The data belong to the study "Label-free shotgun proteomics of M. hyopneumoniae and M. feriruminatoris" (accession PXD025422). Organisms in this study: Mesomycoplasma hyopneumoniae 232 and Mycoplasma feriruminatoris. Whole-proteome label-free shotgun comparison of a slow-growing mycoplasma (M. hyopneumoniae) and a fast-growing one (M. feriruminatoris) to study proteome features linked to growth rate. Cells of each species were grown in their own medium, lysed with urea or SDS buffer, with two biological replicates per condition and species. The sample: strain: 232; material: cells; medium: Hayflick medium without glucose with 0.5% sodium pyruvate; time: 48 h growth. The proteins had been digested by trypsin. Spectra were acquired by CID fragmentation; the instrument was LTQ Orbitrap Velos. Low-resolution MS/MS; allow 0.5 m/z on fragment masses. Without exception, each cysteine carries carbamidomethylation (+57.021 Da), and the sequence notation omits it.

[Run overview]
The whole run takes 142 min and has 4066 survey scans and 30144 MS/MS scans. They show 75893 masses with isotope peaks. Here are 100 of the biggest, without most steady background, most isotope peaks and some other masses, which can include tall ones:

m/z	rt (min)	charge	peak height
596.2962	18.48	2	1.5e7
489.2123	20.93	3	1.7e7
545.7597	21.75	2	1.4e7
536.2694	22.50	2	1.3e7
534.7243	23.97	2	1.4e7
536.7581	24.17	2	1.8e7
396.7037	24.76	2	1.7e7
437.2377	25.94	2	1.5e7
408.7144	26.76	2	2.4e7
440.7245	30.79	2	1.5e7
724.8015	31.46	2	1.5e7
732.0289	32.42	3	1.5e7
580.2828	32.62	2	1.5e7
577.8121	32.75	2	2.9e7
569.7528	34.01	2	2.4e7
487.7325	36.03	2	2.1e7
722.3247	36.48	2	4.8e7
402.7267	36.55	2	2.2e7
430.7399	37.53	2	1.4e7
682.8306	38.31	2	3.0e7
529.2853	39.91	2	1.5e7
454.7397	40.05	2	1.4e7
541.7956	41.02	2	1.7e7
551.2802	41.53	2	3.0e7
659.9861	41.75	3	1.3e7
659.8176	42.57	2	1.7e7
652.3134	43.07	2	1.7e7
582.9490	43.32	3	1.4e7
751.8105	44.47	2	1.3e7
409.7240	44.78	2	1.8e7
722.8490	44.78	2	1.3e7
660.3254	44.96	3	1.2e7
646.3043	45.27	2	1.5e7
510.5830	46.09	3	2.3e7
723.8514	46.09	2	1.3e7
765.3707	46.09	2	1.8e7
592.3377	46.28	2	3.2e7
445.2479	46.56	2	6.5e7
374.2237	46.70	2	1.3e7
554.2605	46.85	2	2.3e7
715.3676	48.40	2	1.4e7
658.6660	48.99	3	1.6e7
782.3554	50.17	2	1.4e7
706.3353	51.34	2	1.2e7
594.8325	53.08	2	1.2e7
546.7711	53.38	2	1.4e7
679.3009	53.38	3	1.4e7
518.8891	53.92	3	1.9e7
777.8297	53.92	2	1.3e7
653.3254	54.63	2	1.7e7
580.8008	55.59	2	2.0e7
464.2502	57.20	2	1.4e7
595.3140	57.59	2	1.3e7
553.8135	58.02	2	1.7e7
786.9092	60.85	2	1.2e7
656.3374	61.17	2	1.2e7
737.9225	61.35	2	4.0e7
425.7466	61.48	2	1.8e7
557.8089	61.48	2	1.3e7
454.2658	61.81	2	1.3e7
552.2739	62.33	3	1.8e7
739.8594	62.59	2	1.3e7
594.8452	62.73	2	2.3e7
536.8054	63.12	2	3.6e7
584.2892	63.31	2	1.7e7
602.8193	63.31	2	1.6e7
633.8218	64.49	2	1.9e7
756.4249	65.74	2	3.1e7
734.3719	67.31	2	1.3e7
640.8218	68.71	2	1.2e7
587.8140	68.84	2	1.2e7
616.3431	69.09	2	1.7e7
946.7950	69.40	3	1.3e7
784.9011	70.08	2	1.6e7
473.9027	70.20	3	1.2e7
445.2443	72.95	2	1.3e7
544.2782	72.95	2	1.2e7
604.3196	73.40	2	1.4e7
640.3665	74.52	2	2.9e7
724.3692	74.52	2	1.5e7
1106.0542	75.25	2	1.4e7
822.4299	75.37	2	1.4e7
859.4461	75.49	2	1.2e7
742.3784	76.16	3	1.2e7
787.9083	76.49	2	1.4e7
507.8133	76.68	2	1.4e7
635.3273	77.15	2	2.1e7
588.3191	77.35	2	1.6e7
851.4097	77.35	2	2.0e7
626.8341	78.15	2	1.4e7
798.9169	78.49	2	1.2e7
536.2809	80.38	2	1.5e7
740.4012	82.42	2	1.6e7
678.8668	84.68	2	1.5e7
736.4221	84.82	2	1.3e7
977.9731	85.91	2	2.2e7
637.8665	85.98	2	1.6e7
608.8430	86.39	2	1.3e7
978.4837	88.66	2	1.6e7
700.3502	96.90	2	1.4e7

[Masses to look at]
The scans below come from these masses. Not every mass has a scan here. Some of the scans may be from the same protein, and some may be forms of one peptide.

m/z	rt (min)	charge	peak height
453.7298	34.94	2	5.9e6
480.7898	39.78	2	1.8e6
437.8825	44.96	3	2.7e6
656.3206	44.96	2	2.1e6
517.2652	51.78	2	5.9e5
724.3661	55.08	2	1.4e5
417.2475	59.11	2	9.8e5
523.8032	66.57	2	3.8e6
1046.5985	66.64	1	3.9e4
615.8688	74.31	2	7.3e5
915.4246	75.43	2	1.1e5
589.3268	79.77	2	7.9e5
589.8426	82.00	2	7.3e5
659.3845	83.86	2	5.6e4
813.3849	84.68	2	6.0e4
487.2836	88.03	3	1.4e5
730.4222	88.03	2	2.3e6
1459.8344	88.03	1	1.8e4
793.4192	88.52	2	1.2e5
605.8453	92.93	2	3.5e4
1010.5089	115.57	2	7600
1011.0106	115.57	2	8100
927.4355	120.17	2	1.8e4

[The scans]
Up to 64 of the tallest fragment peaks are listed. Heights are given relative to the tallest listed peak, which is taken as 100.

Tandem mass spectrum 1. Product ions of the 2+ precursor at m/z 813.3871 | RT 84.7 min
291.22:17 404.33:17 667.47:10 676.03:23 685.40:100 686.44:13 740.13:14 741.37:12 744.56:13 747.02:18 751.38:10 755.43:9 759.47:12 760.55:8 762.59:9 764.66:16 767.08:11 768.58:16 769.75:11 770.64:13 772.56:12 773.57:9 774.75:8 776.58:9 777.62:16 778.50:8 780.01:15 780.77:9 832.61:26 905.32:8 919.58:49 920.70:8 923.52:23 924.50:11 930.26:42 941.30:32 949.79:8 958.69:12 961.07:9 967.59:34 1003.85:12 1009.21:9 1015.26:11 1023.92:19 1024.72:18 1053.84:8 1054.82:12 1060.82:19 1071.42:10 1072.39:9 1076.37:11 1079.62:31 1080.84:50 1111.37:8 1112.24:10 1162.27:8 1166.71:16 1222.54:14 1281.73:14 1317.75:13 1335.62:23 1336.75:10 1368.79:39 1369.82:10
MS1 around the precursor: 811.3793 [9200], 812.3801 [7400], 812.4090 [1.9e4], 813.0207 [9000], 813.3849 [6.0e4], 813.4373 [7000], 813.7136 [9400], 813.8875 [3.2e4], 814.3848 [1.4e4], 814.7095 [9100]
Peptide: AWSDSCSFPALISGK
Confidence in the match: 99%
Protein: Uridine phosphorylase (deoD, Q601A5, Mesomycoplasma hyopneumoniae)
Fragment annotation: [(291.22, "y(3)"), (404.33, "y(4)"), (667.47, "y(7)-H2O"), (685.40, "y(7)"), (686.44, "y(7) iso1"), (832.61, "y(8)"), (919.58, "y(9)"), (920.70, "y(9) iso1"), (941.30, "b(8)"), (1079.62, "y(10)"), (1166.71, "y(11)"), (1222.54, "b(11)"), (1281.73, "y(12)"), (1335.62, "b(12)"), (1336.75, "b(12) iso1"), (1368.79, "y(13)"), (1369.82, "y(13) iso1")]

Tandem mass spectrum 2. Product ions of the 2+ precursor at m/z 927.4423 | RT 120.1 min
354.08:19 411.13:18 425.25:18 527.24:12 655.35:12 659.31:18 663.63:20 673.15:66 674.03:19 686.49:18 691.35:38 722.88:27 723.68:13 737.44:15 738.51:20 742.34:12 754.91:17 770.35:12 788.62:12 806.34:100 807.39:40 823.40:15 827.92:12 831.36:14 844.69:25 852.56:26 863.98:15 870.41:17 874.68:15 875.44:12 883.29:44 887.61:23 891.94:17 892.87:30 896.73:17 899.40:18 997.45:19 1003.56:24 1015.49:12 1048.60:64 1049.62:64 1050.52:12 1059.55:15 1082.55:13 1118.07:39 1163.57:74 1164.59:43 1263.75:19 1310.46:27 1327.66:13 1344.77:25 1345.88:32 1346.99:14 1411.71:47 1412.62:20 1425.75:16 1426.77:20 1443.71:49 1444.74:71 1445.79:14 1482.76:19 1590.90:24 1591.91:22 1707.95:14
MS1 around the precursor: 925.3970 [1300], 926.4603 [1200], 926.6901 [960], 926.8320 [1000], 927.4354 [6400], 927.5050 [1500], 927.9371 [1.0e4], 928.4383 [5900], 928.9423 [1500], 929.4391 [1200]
Peptide: unknown

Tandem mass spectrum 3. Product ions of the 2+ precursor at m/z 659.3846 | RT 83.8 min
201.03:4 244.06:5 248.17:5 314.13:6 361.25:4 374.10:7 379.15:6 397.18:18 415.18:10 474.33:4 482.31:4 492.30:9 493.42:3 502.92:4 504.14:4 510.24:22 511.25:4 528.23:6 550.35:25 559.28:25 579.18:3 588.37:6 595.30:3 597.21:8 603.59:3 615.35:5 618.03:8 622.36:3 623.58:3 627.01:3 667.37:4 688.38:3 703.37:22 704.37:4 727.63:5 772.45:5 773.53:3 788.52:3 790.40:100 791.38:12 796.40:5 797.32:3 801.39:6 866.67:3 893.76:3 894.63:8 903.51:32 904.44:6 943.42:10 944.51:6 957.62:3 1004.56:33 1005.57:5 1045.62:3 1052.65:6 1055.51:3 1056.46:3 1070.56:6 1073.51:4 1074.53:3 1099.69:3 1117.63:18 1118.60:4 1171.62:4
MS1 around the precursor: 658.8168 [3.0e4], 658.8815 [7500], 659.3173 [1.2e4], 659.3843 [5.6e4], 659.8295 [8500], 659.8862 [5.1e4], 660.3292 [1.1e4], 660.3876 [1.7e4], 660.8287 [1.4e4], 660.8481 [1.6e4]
Peptide: SILTISDNLITK
Confidence in the match: 99%
Protein: Uridine phosphorylase (deoD, Q601A5, Mesomycoplasma hyopneumoniae)
Fragment annotation: [(201.03, "b(2)"), (248.17, "y(2)"), (314.13, "b(3)"), (361.25, "y(3)"), (397.18, "b(4)-H2O"), (415.18, "b(4)"), (474.33, "y(4)"), (510.24, "b(5)-H2O"), (511.25, "b(5)-H2O iso1"), (528.23, "b(5)"), (550.35, "y(10)-H2O²⁺"), (559.28, "y(10)²⁺"), (588.37, "y(5)"), (615.35, "b(6)"), (703.37, "y(6)"), (704.37, "y(6) iso1"), (772.45, "y(7)-H2O"), (773.53, "y(7)-H2O iso1"), (790.40, "y(7)"), (791.38, "y(7) iso1"), (903.51, "y(8)"), (904.44, "y(8) iso1"), (957.62, "b(9)"), (1004.56, "y(9)"), (1005.57, "y(9) iso1"), (1052.65, "b(10)-H2O"), (1070.56, "b(10)"), (1099.69, "y(10)-H2O"), (1117.63, "y(10)"), (1118.60, "y(10) iso1"), (1171.62, "b(11)")]

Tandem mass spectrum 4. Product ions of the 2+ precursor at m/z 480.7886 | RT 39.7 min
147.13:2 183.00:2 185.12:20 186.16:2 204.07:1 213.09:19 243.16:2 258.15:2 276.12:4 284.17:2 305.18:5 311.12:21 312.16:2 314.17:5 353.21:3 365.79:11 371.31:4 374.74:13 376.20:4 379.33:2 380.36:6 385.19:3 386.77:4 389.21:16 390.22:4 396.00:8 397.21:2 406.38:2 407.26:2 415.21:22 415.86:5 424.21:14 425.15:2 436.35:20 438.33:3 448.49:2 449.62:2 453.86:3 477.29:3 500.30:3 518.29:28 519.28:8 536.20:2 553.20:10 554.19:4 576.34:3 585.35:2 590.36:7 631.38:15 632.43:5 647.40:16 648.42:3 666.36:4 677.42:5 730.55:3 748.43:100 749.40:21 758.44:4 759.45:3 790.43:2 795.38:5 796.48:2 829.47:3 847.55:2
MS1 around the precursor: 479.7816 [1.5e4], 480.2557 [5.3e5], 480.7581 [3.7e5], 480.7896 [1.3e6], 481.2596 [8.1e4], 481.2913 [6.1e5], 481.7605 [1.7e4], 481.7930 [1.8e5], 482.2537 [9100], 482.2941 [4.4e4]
Peptide: LVTGITATGK
Confidence in the match: 99%
Protein: Tryptophan--tRNA ligase (trpS, Q5ZZU8, Mesomycoplasma hyopneumoniae)
Fragment annotation: [(147.13, "y(1)"), (185.12, "a(2)"), (213.09, "b(2)"), (305.18, "y(3)"), (314.17, "b(3)"), (353.21, "b(4)-H2O"), (365.79, "y(8)-H2O²⁺"), (371.31, "b(4)"), (374.74, "y(8)²⁺"), (376.20, "y(4)"), (415.21, "y(9)-H2O²⁺"), (424.21, "y(9)²⁺"), (477.29, "y(5)"), (585.35, "b(6)"), (590.36, "y(6)"), (647.40, "y(7)"), (648.42, "y(7) iso1"), (748.43, "y(8)"), (749.40, "y(8) iso1"), (829.47, "y(9)-H2O")]

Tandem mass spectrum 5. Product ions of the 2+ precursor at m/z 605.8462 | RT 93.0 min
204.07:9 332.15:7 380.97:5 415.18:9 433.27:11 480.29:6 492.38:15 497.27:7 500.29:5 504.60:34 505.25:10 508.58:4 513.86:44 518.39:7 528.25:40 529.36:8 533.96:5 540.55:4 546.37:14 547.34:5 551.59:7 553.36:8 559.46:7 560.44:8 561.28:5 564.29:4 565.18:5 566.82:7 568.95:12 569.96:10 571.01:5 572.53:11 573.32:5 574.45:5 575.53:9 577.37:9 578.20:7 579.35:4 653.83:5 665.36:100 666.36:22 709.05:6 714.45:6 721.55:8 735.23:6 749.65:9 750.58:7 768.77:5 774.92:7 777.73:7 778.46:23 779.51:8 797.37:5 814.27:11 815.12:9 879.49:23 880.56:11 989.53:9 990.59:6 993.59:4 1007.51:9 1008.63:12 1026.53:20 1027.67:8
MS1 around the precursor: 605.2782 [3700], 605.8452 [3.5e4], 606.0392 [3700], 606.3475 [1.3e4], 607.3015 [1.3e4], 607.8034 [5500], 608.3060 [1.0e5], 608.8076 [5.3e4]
Peptide: ALFTIANYLGK
Confidence in the match: 99%
Protein: Uridine phosphorylase (deoD, Q601A5, Mesomycoplasma hyopneumoniae)
Fragment annotation: [(204.07, "y(2)"), (332.15, "b(3)"), (415.18, "b(4)-H2O"), (433.27, "b(4)"), (480.29, "y(4)"), (513.86, "y(9)²⁺"), (528.25, "b(5)-H2O"), (529.36, "b(5)-H2O iso1"), (546.37, "b(5)"), (547.34, "b(5) iso1"), (577.37, "y(5)-NH3"), (665.36, "y(6)"), (666.36, "y(6) iso1"), (714.45, "b(7)-NH3"), (778.46, "y(7)"), (779.51, "y(7) iso1"), (879.49, "y(8)"), (880.56, "y(8) iso1"), (989.53, "b(9)-H2O"), (1007.51, "b(9)"), (1008.63, "y(9)-H2O"), (1026.53, "y(9)"), (1027.67, "y(9) iso1")]

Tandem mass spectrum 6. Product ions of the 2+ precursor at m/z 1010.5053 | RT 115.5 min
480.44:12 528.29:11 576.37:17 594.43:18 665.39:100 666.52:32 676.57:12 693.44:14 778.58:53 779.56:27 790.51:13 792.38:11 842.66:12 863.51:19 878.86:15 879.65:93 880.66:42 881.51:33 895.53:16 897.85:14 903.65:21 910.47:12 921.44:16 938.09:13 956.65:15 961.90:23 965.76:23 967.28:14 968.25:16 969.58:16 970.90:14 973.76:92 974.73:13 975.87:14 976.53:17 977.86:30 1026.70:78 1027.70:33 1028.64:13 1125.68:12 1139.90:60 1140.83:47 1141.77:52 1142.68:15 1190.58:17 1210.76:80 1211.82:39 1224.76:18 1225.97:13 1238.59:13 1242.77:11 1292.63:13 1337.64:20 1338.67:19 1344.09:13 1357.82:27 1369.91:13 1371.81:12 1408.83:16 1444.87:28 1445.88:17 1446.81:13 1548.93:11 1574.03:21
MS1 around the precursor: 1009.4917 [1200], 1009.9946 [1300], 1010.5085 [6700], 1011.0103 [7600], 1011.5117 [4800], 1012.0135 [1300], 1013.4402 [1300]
Against scan 5, this peptide measures about 809.32 Da heavier. Shared peaks include scan 5's y(4), y(6), y(7), y(8) and y(9). Shifted by that mass: scan 5's b(3) to 1141.77 (b(10) here), b(4) to 1242.77 (b(11) here).
Peptide: AVEM[+15.9949]ESFALFTIANYLGK
Confidence in the match: 99%
Protein: Uridine phosphorylase (deoD, Q601A5, Mesomycoplasma hyopneumoniae)
Fragment annotation: [(480.44, "y(4)"), (576.37, "b(5)"), (594.43, "y(5)"), (665.39, "y(6)"), (666.52, "y(6) iso1"), (778.58, "y(7)"), (779.56, "y(7) iso1"), (792.38, "b(7)-H2O"), (863.51, "b(8)-H2O"), (879.65, "y(8)"), (880.66, "y(8) iso1"), (976.53, "b(9)-H2O"), (1026.70, "y(9)"), (1027.70, "y(9) iso1"), (1139.90, "y(10)"), (1140.83, "y(10) iso1"), (1141.77, "b(10)"), (1142.68, "b(10) iso1"), (1210.76, "y(11)"), (1211.82, "y(11) iso1"), (1224.76, "b(11)-H2O"), (1242.77, "b(11)"), (1337.64, "b(12)-H2O"), (1338.67, "b(12)-H2O iso1"), (1357.82, "y(12)"), (1408.83, "b(13)-H2O"), (1444.87, "y(13)"), (1445.88, "y(13) iso1"), (1574.03, "y(14)")]

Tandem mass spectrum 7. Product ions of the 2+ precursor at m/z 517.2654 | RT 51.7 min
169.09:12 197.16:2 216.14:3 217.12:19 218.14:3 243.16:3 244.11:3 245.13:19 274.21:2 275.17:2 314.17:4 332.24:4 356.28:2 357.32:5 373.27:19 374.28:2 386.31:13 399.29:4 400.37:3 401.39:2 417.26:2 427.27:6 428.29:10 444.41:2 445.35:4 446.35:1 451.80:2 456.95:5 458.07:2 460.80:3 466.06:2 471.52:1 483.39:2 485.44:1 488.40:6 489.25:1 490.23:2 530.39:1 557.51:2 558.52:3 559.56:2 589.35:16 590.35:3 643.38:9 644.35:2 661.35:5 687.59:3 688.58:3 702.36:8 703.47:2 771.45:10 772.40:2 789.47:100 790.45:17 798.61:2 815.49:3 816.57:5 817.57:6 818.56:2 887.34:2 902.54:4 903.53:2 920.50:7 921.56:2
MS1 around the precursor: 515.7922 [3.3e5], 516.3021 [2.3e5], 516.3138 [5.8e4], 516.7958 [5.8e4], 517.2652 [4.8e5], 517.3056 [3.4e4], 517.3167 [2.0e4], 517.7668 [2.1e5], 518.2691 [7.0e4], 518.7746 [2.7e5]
Peptide: IMSLTDPEK
Confidence in the match: 99%
Protein: Tryptophan--tRNA ligase (trpS, Q5ZZU8, Mesomycoplasma hyopneumoniae)
Fragment annotation: [(217.12, "a(2)"), (245.13, "b(2)"), (314.17, "b(3)-H2O"), (332.24, "b(3)"), (373.27, "y(3)"), (374.28, "y(3) iso1"), (386.31, "y(7)-H2O²⁺"), (427.27, "b(4)-H2O"), (428.29, "b(4)-NH3"), (445.35, "b(4)"), (446.35, "b(4) iso1"), (460.80, "y(8)²⁺"), (488.40, "y(4)"), (489.25, "y(4) iso1"), (589.35, "y(5)"), (590.35, "y(5) iso1"), (643.38, "b(6)-H2O"), (644.35, "b(6)-H2O iso1"), (661.35, "b(6)"), (702.36, "y(6)"), (703.47, "y(6) iso1"), (771.45, "y(7)-H2O"), (789.47, "y(7)"), (790.45, "y(7) iso1"), (887.34, "b(8)"), (902.54, "y(8)-H2O"), (920.50, "y(8)"), (921.56, "y(8) iso1")]

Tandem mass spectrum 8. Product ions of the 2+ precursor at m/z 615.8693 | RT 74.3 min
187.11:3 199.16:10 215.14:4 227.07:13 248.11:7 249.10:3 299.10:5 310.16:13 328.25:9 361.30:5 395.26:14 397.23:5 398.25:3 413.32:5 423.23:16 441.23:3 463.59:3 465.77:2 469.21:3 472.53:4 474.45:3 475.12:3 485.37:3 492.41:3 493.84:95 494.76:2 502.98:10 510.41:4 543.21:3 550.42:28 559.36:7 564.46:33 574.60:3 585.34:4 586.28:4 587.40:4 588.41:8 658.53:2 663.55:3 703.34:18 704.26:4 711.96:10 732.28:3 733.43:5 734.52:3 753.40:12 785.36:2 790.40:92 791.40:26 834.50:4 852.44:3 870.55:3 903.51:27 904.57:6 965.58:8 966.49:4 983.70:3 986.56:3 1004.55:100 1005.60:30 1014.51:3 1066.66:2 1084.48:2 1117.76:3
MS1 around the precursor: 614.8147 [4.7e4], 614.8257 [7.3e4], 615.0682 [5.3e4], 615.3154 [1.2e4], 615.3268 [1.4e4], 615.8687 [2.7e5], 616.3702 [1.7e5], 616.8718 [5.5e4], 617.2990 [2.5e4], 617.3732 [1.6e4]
Against scan 3, this peptide measures about 87.03 Da lighter. The peaks in common include scan 3's y(4), y(5), y(6), y(7), y(8), y(9), y(10) and y(10)²⁺. Shifted by that mass: that scan's b(3) to 227.07 (b(2) here), b(4) to 328.25 (b(3) here), b(5) to 441.23 (b(4) here), b(9) to 870.55 (b(8) here), b(10) to 983.70 (b(9) here).
Peptide: ILTISDNLITK
Confidence in the match: 99%
Protein: Uridine phosphorylase (deoD, Q601A5, Mesomycoplasma hyopneumoniae)
Fragment annotation: [(199.16, "a(2)"), (227.07, "b(2)"), (248.11, "y(2)"), (310.16, "b(3)-H2O"), (328.25, "b(3)"), (361.30, "y(3)"), (413.32, "a(4)"), (423.23, "b(4)-H2O"), (441.23, "b(4)"), (474.45, "y(4)"), (493.84, "y(9)-H2O²⁺"), (502.98, "y(9)²⁺"), (510.41, "b(5)-H2O"), (550.42, "y(10)-H2O²⁺"), (559.36, "y(10)²⁺"), (588.41, "y(5)"), (703.34, "y(6)"), (704.26, "y(6) iso1"), (790.40, "y(7)"), (791.40, "y(7) iso1"), (852.44, "b(8)-H2O"), (870.55, "b(8)"), (903.51, "y(8)"), (904.57, "y(8) iso1"), (965.58, "b(9)-H2O"), (983.70, "b(9)"), (986.56, "y(9)-H2O"), (1004.55, "y(9)"), (1005.60, "y(9) iso1"), (1066.66, "b(10)-H2O"), (1084.48, "b(10)"), (1117.76, "y(10)")]

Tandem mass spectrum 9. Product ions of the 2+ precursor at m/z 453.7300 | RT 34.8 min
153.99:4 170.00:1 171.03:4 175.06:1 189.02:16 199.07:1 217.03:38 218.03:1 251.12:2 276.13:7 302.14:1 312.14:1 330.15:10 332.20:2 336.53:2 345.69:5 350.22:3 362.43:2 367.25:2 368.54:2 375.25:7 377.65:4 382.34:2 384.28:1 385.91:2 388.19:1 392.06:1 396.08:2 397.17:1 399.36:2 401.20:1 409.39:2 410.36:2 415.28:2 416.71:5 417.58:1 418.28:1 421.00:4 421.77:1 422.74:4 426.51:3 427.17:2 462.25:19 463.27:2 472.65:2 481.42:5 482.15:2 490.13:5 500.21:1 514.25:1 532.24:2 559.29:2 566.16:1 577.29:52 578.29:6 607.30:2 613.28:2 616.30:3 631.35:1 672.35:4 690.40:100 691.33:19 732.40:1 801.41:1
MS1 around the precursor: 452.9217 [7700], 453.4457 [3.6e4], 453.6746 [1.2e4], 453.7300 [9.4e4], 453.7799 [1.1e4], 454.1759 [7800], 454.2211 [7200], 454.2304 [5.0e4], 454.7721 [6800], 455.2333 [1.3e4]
Peptide: SELDSVTR
Confidence in the match: 99%
Protein: Uridine phosphorylase (deoD, Q601A5, Mesomycoplasma hyopneumoniae)
Fragment annotation: [(189.02, "a(2)"), (217.03, "b(2)"), (276.13, "y(2)"), (330.15, "b(3)"), (345.69, "y(6)²⁺"), (375.25, "y(3)"), (427.17, "b(4)-H2O"), (462.25, "y(4)"), (463.27, "y(4) iso1"), (532.24, "b(5)"), (559.29, "y(5)-H2O"), (577.29, "y(5)"), (578.29, "y(5) iso1"), (672.35, "y(6)-H2O"), (690.40, "y(6)"), (691.33, "y(6) iso1")]

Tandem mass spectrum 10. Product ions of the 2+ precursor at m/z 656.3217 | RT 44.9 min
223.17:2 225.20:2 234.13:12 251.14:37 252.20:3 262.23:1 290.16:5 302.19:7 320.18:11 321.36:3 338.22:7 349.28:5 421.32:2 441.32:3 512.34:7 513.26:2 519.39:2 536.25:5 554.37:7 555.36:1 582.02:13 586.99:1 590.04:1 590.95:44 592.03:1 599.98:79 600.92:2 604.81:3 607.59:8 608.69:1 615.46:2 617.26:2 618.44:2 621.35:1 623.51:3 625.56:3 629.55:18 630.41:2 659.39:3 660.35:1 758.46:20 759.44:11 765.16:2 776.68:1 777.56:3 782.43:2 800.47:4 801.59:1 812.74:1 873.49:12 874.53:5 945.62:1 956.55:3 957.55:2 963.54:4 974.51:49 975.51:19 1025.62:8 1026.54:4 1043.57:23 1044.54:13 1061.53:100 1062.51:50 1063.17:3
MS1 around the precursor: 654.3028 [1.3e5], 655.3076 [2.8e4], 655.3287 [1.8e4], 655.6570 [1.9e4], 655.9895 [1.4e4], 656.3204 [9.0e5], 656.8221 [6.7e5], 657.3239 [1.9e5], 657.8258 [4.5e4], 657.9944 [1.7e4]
Peptide: IHSTDVFYSSR
Confidence in the match: 99%
Protein: Uridine phosphorylase (deoD, Q601A5, Mesomycoplasma hyopneumoniae)
Fragment annotation: [(223.17, "a(2)"), (251.14, "b(2)"), (262.23, "y(2)"), (320.18, "b(3)-H2O"), (338.22, "b(3)"), (349.28, "y(3)"), (421.32, "b(4)-H2O"), (512.34, "y(4)"), (513.26, "y(4) iso1"), (536.25, "b(5)-H2O"), (554.37, "b(5)"), (555.36, "b(5) iso1"), (590.95, "y(10)-H2O²⁺"), (599.98, "y(10)²⁺"), (659.39, "y(5)"), (660.35, "y(5) iso1"), (758.46, "y(6)"), (759.44, "y(6) iso1"), (800.47, "b(7)"), (801.59, "b(7) iso1"), (873.49, "y(7)"), (874.53, "y(7) iso1"), (956.55, "y(8)-H2O"), (963.54, "b(8)"), (974.51, "y(8)"), (975.51, "y(8) iso1"), (1043.57, "y(9)-H2O"), (1061.53, "y(9)"), (1062.51, "y(9) iso1")]

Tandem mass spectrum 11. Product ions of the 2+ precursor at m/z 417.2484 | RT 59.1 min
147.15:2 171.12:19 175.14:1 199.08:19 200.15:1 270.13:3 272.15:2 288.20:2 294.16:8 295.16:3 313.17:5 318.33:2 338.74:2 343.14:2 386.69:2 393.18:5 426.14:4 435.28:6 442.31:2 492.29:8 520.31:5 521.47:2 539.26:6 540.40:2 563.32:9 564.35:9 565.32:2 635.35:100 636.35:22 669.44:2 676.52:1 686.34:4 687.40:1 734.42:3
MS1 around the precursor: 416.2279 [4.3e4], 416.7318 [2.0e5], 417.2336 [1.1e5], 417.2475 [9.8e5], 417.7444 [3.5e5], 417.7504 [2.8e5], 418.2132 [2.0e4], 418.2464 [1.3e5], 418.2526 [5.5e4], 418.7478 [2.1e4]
Peptide: VVAEFLR
Confidence in the match: 99%
Protein: Tryptophan--tRNA ligase (trpS, Q5ZZU8, Mesomycoplasma hyopneumoniae)
Fragment annotation: [(171.12, "a(2)"), (175.14, "y(1)"), (199.08, "b(2)"), (270.13, "b(3)"), (288.20, "y(2)"), (318.33, "y(5)²⁺"), (435.28, "y(3)"), (564.35, "y(4)"), (565.32, "y(4) iso1"), (635.35, "y(5)"), (636.35, "y(5) iso1"), (734.42, "y(6)")]

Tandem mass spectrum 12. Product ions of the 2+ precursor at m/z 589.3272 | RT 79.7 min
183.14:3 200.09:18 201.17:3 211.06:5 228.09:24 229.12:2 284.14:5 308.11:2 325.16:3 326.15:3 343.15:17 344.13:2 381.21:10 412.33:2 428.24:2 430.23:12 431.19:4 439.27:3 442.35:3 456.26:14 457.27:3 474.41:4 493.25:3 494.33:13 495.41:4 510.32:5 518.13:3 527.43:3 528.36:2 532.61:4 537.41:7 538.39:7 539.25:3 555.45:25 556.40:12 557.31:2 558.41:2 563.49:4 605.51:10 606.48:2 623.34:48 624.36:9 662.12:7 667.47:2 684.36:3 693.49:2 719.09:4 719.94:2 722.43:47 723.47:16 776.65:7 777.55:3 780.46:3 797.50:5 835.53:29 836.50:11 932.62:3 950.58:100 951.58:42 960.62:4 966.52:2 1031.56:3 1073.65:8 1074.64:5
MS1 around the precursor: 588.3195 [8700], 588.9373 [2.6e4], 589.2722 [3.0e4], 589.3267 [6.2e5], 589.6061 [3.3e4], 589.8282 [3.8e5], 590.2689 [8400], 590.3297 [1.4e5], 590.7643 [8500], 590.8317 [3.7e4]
Peptide: NLDLVEIYAK
Confidence in the match: 99%
Protein: Tryptophan--tRNA ligase (trpS, Q5ZZU8, Mesomycoplasma hyopneumoniae)
Fragment annotation: [(200.09, "a(2) or y(2)-H2O"), (211.06, "b(2)-NH3"), (228.09, "b(2)"), (325.16, "b(3)-H2O"), (343.15, "b(3)"), (381.21, "y(3)"), (428.24, "a(4)"), (439.27, "b(4)-NH3"), (456.26, "b(4)"), (457.27, "b(4) iso1"), (494.33, "y(4)"), (495.41, "y(4) iso1"), (537.41, "b(5)-H2O"), (538.39, "b(5)-NH3"), (539.25, "b(5)-NH3 iso1"), (555.45, "b(5)"), (556.40, "b(5) iso1"), (623.34, "y(5)"), (624.36, "y(5) iso1"), (684.36, "b(6)"), (722.43, "y(6)"), (723.47, "y(6) iso1"), (780.46, "b(7)-NH3"), (797.50, "b(7)"), (835.53, "y(7)"), (836.50, "y(7) iso1"), (950.58, "y(8)"), (951.58, "y(8) iso1"), (960.62, "b(8)"), (1031.56, "b(9)")]

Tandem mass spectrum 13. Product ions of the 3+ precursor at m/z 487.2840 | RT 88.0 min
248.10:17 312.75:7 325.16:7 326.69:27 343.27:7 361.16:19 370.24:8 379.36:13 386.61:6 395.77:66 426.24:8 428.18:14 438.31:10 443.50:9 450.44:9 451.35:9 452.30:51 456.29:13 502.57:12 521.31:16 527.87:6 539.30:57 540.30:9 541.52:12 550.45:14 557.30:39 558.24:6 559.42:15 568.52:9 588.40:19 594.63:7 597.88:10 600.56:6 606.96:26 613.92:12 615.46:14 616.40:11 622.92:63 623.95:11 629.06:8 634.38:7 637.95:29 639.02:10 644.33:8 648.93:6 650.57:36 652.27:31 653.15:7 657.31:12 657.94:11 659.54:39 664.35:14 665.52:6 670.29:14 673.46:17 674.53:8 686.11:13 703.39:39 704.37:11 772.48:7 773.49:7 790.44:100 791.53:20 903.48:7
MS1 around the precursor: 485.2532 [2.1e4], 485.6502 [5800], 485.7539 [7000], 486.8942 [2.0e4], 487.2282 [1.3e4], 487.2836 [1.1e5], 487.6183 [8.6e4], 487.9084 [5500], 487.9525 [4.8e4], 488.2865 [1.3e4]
Relative to scan 3, the neutral mass is about 142.08 Da heavier. Shared peaks include scan 3's y(2), y(3), y(5), y(6), y(7), y(8) and y(10)²⁺. Moved by the same mass: scan 3's b(3) to 456.29 (b(5) here), b(4) to 557.30 (b(6) here), b(5) to 670.29 (b(7) here).
Peptide: AASILTISDNLITK
Confidence in the match: 99%
Protein: Uridine phosphorylase (deoD, Q601A5, Mesomycoplasma hyopneumoniae)
Fragment annotation: [(248.10, "y(2)"), (325.16, "b(4)-H2O"), (326.69, "b(7)-H2O²⁺"), (361.16, "y(3)"), (370.24, "b(8)-H2O²⁺"), (379.36, "b(8)²⁺"), (395.77, "y(7)²⁺"), (452.30, "y(8)²⁺"), (456.29, "b(5)"), (539.30, "b(6)-H2O"), (540.30, "b(6)-H2O iso1"), (541.52, "b(11)-H2O²⁺"), (550.45, "b(11)²⁺ or y(10)-H2O²⁺"), (557.30, "b(6)"), (558.24, "b(6) iso1"), (559.42, "y(10)²⁺"), (588.40, "y(5)"), (597.88, "b(12)-H2O²⁺"), (606.96, "b(12)²⁺ or y(11)-H2O²⁺"), (657.31, "b(13)²⁺"), (659.54, "y(12)²⁺"), (670.29, "b(7)"), (703.39, "y(6)"), (704.37, "y(6) iso1"), (772.48, "y(7)-H2O"), (790.44, "y(7)"), (791.53, "y(7) iso1"), (903.48, "y(8)")]

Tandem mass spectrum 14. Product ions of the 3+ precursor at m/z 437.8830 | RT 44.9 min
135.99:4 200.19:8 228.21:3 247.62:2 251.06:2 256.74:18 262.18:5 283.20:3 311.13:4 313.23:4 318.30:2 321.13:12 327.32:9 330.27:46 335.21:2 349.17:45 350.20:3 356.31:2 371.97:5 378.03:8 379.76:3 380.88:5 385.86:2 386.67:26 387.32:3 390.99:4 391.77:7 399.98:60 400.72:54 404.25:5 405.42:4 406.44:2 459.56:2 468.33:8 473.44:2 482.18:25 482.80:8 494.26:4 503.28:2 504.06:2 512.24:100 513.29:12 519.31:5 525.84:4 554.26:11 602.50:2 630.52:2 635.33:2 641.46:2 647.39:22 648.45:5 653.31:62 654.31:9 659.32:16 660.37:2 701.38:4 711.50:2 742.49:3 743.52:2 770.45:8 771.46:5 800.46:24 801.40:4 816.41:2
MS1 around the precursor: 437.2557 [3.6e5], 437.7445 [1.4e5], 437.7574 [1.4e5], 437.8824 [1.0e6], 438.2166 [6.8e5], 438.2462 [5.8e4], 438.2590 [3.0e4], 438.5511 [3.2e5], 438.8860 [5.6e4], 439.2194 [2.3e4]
The same neutral mass as scan 10, in a different charge state and at about the same time. Shared peaks include that scan's b(5), b(7), y(2), y(3), y(4) and y(5).
Peptide: IHSTDVFYSSR
Confidence in the match: 99%
Protein: Uridine phosphorylase (deoD, Q601A5, Mesomycoplasma hyopneumoniae)
Fragment annotation: [(135.99, "Imm-Y"), (256.74, "y(4)²⁺"), (262.18, "y(2)"), (321.13, "y(5)-H2O²⁺ or b(3)-NH3"), (327.32, "b(6)²⁺"), (330.27, "y(5)²⁺"), (349.17, "y(3)"), (350.20, "y(3) iso1"), (379.76, "y(6)²⁺"), (400.72, "b(7)²⁺"), (482.18, "b(8)²⁺"), (494.26, "y(4)-H2O"), (512.24, "y(4)"), (513.29, "y(4) iso1"), (525.84, "b(9)²⁺"), (554.26, "b(5)"), (635.33, "b(6)-H2O"), (653.31, "b(6)"), (654.31, "b(6) iso1"), (659.32, "y(5)"), (660.37, "y(5) iso1"), (800.46, "b(7)"), (801.40, "b(7) iso1")]

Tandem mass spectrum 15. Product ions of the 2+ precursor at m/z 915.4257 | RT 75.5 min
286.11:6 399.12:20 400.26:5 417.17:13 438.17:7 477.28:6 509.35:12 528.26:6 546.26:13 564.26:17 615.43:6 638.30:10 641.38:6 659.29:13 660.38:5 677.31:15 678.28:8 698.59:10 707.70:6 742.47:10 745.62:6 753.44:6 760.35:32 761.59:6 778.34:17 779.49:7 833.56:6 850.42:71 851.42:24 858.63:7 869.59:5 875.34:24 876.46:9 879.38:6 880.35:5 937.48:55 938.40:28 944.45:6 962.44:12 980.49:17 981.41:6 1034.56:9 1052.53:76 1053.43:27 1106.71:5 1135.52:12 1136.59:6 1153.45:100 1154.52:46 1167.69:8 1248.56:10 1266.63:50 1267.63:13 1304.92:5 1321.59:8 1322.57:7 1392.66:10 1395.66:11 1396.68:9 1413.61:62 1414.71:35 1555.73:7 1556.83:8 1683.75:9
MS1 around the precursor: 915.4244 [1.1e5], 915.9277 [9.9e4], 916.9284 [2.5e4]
Peptide: N[+0.9840]STIFLTDSPDEAYQK
Confidence in the match: 90%
Protein: Tryptophan--tRNA ligase (trpS, Q5ZZU8, Mesomycoplasma hyopneumoniae)
Fragment annotation: [(286.11, "b(3)-H2O"), (399.12, "b(4)-H2O"), (417.17, "b(4)"), (438.17, "y(3)"), (509.35, "y(4)"), (546.26, "b(5)-H2O"), (564.26, "b(5)"), (638.30, "y(5)"), (659.29, "b(6)-H2O"), (677.31, "b(6)"), (678.28, "b(6) iso1"), (753.44, "y(6)"), (760.35, "b(7)-H2O"), (778.34, "b(7)"), (779.49, "b(7) iso1"), (850.42, "y(7)"), (851.42, "y(7) iso1"), (875.34, "b(8)-H2O"), (937.48, "y(8)"), (938.40, "y(8) iso1"), (962.44, "b(9)-H2O"), (980.49, "b(9)"), (981.41, "b(9) iso1"), (1052.53, "y(9)"), (1053.43, "y(9) iso1"), (1135.52, "y(10)-H2O"), (1136.59, "y(10)-H2O iso1"), (1153.45, "y(10)"), (1154.52, "y(10) iso1"), (1248.56, "y(11)-H2O"), (1266.63, "y(11)"), (1267.63, "y(11) iso1"), (1321.59, "b(12)"), (1322.57, "b(12) iso1"), (1392.66, "b(13)"), (1395.66, "y(12)-H2O"), (1413.61, "y(12)"), (1414.71, "y(12) iso1"), (1555.73, "b(14)"), (1556.83, "b(14) iso1"), (1683.75, "b(15)")]

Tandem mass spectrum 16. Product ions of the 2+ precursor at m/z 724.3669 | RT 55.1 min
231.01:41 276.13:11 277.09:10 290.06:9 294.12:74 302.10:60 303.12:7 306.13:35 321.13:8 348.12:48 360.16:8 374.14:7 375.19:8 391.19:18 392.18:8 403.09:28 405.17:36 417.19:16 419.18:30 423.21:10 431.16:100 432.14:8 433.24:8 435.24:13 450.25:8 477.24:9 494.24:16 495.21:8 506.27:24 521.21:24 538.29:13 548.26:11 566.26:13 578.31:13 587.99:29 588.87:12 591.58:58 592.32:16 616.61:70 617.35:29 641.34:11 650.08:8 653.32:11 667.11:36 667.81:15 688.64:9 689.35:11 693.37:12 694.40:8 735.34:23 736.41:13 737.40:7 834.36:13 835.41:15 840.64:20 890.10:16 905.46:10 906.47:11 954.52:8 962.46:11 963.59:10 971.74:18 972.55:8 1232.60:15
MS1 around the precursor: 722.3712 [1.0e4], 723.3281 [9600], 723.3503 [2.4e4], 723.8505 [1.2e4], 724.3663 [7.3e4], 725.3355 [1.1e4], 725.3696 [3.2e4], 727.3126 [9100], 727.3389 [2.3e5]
Peptide: unassigned

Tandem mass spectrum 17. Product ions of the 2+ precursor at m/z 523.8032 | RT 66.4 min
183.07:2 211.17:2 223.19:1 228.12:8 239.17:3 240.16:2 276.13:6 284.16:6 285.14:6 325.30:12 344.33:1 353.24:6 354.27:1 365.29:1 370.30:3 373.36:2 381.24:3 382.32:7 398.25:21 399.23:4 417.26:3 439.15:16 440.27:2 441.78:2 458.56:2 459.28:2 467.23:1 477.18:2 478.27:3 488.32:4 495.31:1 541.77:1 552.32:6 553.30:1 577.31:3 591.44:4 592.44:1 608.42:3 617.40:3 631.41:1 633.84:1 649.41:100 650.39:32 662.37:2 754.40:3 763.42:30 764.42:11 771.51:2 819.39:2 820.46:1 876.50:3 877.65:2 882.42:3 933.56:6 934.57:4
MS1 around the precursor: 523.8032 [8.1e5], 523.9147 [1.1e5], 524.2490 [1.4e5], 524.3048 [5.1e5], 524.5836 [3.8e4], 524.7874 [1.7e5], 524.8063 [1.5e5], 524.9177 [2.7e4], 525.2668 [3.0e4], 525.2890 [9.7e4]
Peptide: LGLNPLYTR
Confidence in the match: 99%
Protein: Uridine phosphorylase (deoD, Q601A5, Mesomycoplasma hyopneumoniae)
Fragment annotation: [(276.13, "y(2)"), (284.16, "b(3)"), (325.30, "y(5)²⁺"), (370.30, "a(4)"), (381.24, "b(4)-NH3"), (382.32, "y(6)²⁺"), (398.25, "b(4)"), (399.23, "b(4) iso1"), (439.15, "y(3)"), (440.27, "y(3) iso1"), (478.27, "b(5)-NH3"), (495.31, "b(5)"), (552.32, "y(4)"), (553.30, "y(4) iso1"), (591.44, "b(6)-NH3"), (592.44, "b(6)-NH3 iso1"), (608.42, "b(6)"), (649.41, "y(5)"), (650.39, "y(5) iso1"), (754.40, "b(7)-NH3"), (763.42, "y(6)"), (764.42, "y(6) iso1"), (876.50, "y(7)"), (877.65, "y(7) iso1"), (933.56, "y(8)"), (934.57, "y(8) iso1")]

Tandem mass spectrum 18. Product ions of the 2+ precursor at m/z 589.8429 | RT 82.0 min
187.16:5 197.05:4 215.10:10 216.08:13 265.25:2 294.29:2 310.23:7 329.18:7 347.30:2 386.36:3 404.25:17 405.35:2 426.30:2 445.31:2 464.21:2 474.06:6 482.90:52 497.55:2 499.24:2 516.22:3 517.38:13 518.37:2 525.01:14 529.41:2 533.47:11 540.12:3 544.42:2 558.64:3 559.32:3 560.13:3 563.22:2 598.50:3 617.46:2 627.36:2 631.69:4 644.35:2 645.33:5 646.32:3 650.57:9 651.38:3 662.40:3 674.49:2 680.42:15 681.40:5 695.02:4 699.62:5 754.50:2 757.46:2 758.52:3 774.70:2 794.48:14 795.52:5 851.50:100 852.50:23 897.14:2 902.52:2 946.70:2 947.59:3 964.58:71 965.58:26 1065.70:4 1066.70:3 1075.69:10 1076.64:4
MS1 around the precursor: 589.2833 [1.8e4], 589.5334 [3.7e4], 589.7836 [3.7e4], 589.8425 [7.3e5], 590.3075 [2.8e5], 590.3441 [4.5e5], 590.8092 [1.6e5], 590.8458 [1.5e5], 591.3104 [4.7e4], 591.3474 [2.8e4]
Peptide: LTLGNYLGSIK
Confidence in the match: 99%
Protein: Tryptophan--tRNA ligase (trpS, Q5ZZU8, Mesomycoplasma hyopneumoniae)
Fragment annotation: [(187.16, "a(2)"), (215.10, "b(2)"), (310.23, "b(3)-H2O"), (329.18, "y(3)-H2O"), (347.30, "y(3)"), (386.36, "y(4)-H2O"), (404.25, "y(4)"), (405.35, "y(4) iso1"), (426.30, "y(8)²⁺"), (482.90, "y(9)²⁺"), (517.38, "y(5)"), (518.37, "y(5) iso1"), (533.47, "y(10)²⁺"), (644.35, "b(6)-H2O"), (645.33, "b(6)-NH3"), (680.42, "y(6)"), (681.40, "y(6) iso1"), (757.46, "b(7)-H2O"), (758.52, "b(7)-NH3"), (794.48, "y(7)"), (795.52, "y(7) iso1"), (851.50, "y(8)"), (852.50, "y(8) iso1"), (902.52, "b(9)-NH3"), (947.59, "y(9)-NH3"), (964.58, "y(9)"), (965.58, "y(9) iso1"), (1065.70, "y(10)"), (1066.70, "y(10) iso1")]

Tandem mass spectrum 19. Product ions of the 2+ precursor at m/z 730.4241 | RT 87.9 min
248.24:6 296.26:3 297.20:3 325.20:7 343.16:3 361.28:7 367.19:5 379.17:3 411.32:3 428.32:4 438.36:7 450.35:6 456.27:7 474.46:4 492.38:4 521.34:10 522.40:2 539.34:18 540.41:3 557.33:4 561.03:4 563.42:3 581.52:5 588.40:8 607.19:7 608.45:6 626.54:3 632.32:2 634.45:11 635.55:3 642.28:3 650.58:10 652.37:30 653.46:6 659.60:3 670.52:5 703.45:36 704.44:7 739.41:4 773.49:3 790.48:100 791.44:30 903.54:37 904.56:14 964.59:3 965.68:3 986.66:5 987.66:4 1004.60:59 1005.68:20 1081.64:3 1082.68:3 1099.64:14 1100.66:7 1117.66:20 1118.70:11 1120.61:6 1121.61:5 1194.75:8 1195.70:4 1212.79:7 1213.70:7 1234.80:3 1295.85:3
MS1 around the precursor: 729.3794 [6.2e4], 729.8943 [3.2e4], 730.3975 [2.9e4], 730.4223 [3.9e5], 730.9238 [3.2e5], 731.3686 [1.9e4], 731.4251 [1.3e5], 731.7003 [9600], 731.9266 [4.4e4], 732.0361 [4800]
The same neutral mass as scan 13, in a different charge state and at about the same time. Shared peaks include that scan's b(6), b(7), y(2), y(3), y(5), y(6), y(7) and y(8).
Peptide: AASILTISDNLITK
Confidence in the match: 99%
Protein: Uridine phosphorylase (deoD, Q601A5, Mesomycoplasma hyopneumoniae)
Fragment annotation: [(248.24, "y(2)"), (325.20, "b(4)-H2O"), (343.16, "b(4)"), (361.28, "y(3)"), (428.32, "a(5)"), (438.36, "b(5)-H2O"), (456.27, "b(5)"), (474.46, "y(4)"), (539.34, "b(6)-H2O"), (540.41, "b(6)-H2O iso1"), (557.33, "b(6)"), (588.40, "y(5)"), (650.58, "y(12)-H2O²⁺"), (652.37, "b(7)-H2O"), (653.46, "b(7)-H2O iso1"), (670.52, "b(7)"), (703.45, "y(6)"), (704.44, "y(6) iso1"), (739.41, "b(8)-H2O"), (773.49, "y(7)-NH3"), (790.48, "y(7)"), (791.44, "y(7) iso1"), (903.54, "y(8)"), (904.56, "y(8) iso1"), (1004.60, "y(9)"), (1005.68, "y(9) iso1"), (1081.64, "b(11)-H2O"), (1082.68, "b(11)-NH3"), (1099.64, "b(11)"), (1117.66, "y(10)"), (1118.70, "y(10) iso1"), (1194.75, "b(12)-H2O"), (1295.85, "b(13)-H2O")]

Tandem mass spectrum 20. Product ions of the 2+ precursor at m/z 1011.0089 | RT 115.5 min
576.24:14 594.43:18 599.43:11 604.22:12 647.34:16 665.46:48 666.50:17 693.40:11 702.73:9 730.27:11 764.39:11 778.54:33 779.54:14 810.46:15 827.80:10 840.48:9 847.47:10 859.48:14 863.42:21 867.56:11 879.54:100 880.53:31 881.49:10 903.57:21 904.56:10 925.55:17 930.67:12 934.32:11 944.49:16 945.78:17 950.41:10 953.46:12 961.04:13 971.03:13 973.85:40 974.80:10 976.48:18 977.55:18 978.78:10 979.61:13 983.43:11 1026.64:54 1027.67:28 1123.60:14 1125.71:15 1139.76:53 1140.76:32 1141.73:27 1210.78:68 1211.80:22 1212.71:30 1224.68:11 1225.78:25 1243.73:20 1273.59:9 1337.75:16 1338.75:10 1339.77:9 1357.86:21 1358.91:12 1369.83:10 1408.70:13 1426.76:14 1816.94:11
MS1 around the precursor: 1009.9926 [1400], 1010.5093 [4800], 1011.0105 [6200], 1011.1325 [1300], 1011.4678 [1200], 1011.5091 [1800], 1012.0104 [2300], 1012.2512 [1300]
Peptide: AVEM[+15.9949]ESFALFTIANYLGK at M+1
Confidence in the match: 99%
Protein: Uridine phosphorylase (deoD, Q601A5, Mesomycoplasma hyopneumoniae)
Fragment annotation: [(576.24, "b(5)"), (594.43, "y(5)"), (665.46, "y(6)"), (666.50, "y(6) iso1"), (778.54, "y(7)"), (779.54, "y(7) iso1"), (810.46, "b(7)"), (863.42, "b(8)-H2O"), (879.54, "y(8)"), (880.53, "y(8) iso1"), (881.49, "b(8)"), (925.55, "y(16)²⁺"), (976.48, "b(9)-H2O"), (1026.64, "y(9)"), (1027.67, "y(9) iso1"), (1123.60, "b(10)-H2O"), (1139.76, "y(10)"), (1140.76, "y(10) iso1"), (1210.78, "y(11)"), (1211.80, "y(11) iso1"), (1224.68, "b(11)-H2O"), (1337.75, "b(12)-H2O"), (1338.75, "b(12)-H2O iso1"), (1357.86, "y(12)"), (1358.91, "y(12) iso1"), (1408.70, "b(13)-H2O"), (1426.76, "b(13)"), (1816.94, "b(16)")]

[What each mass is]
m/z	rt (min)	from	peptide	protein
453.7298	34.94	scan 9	SELDSVTR	deoD
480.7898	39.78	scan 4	LVTGITATGK	trpS
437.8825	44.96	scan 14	IHSTDVFYSSR	deoD
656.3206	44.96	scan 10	IHSTDVFYSSR	deoD
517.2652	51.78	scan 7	IMSLTDPEK	trpS
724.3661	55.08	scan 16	not assigned	-
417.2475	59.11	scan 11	VVAEFLR	trpS
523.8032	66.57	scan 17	LGLNPLYTR	deoD
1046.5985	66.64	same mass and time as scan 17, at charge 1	LGLNPLYTR	deoD
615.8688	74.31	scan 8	ILTISDNLITK	deoD
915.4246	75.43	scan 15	N[+0.9840]STIFLTDSPDEAYQK	trpS
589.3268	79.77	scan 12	NLDLVEIYAK	trpS
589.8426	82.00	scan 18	LTLGNYLGSIK	trpS
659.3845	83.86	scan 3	SILTISDNLITK	deoD
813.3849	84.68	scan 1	AWSDSCSFPALISGK	deoD
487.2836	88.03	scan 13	AASILTISDNLITK	deoD
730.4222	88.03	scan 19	AASILTISDNLITK	deoD
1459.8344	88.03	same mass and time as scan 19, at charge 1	AASILTISDNLITK	deoD
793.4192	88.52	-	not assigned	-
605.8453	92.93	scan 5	ALFTIANYLGK	deoD
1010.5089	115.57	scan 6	AVEM[+15.9949]ESFALFTIANYLGK	deoD
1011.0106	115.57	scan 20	AVEM[+15.9949]ESFALFTIANYLGK at M+1	deoD
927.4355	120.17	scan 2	not assigned	-

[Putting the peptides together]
- Scans 1, 3, 5, 6, 8, 9, 10, 13, 14, 17, 19 and 20: 9 peptides of Uridine phosphorylase (deoD, Q601A5, Mesomycoplasma hyopneumoniae). These scans cover residues 109-123, 145-164, 177-194 and 196-217 of its 232 residues.
- Scans 4, 7, 11, 12, 15 and 18: 6 peptides of Tryptophan--tRNA ligase (trpS, Q5ZZU8, Mesomycoplasma hyopneumoniae). These scans cover residues 5-25, 189-197, 207-222, 280-286 and 295-304 of its 327 residues.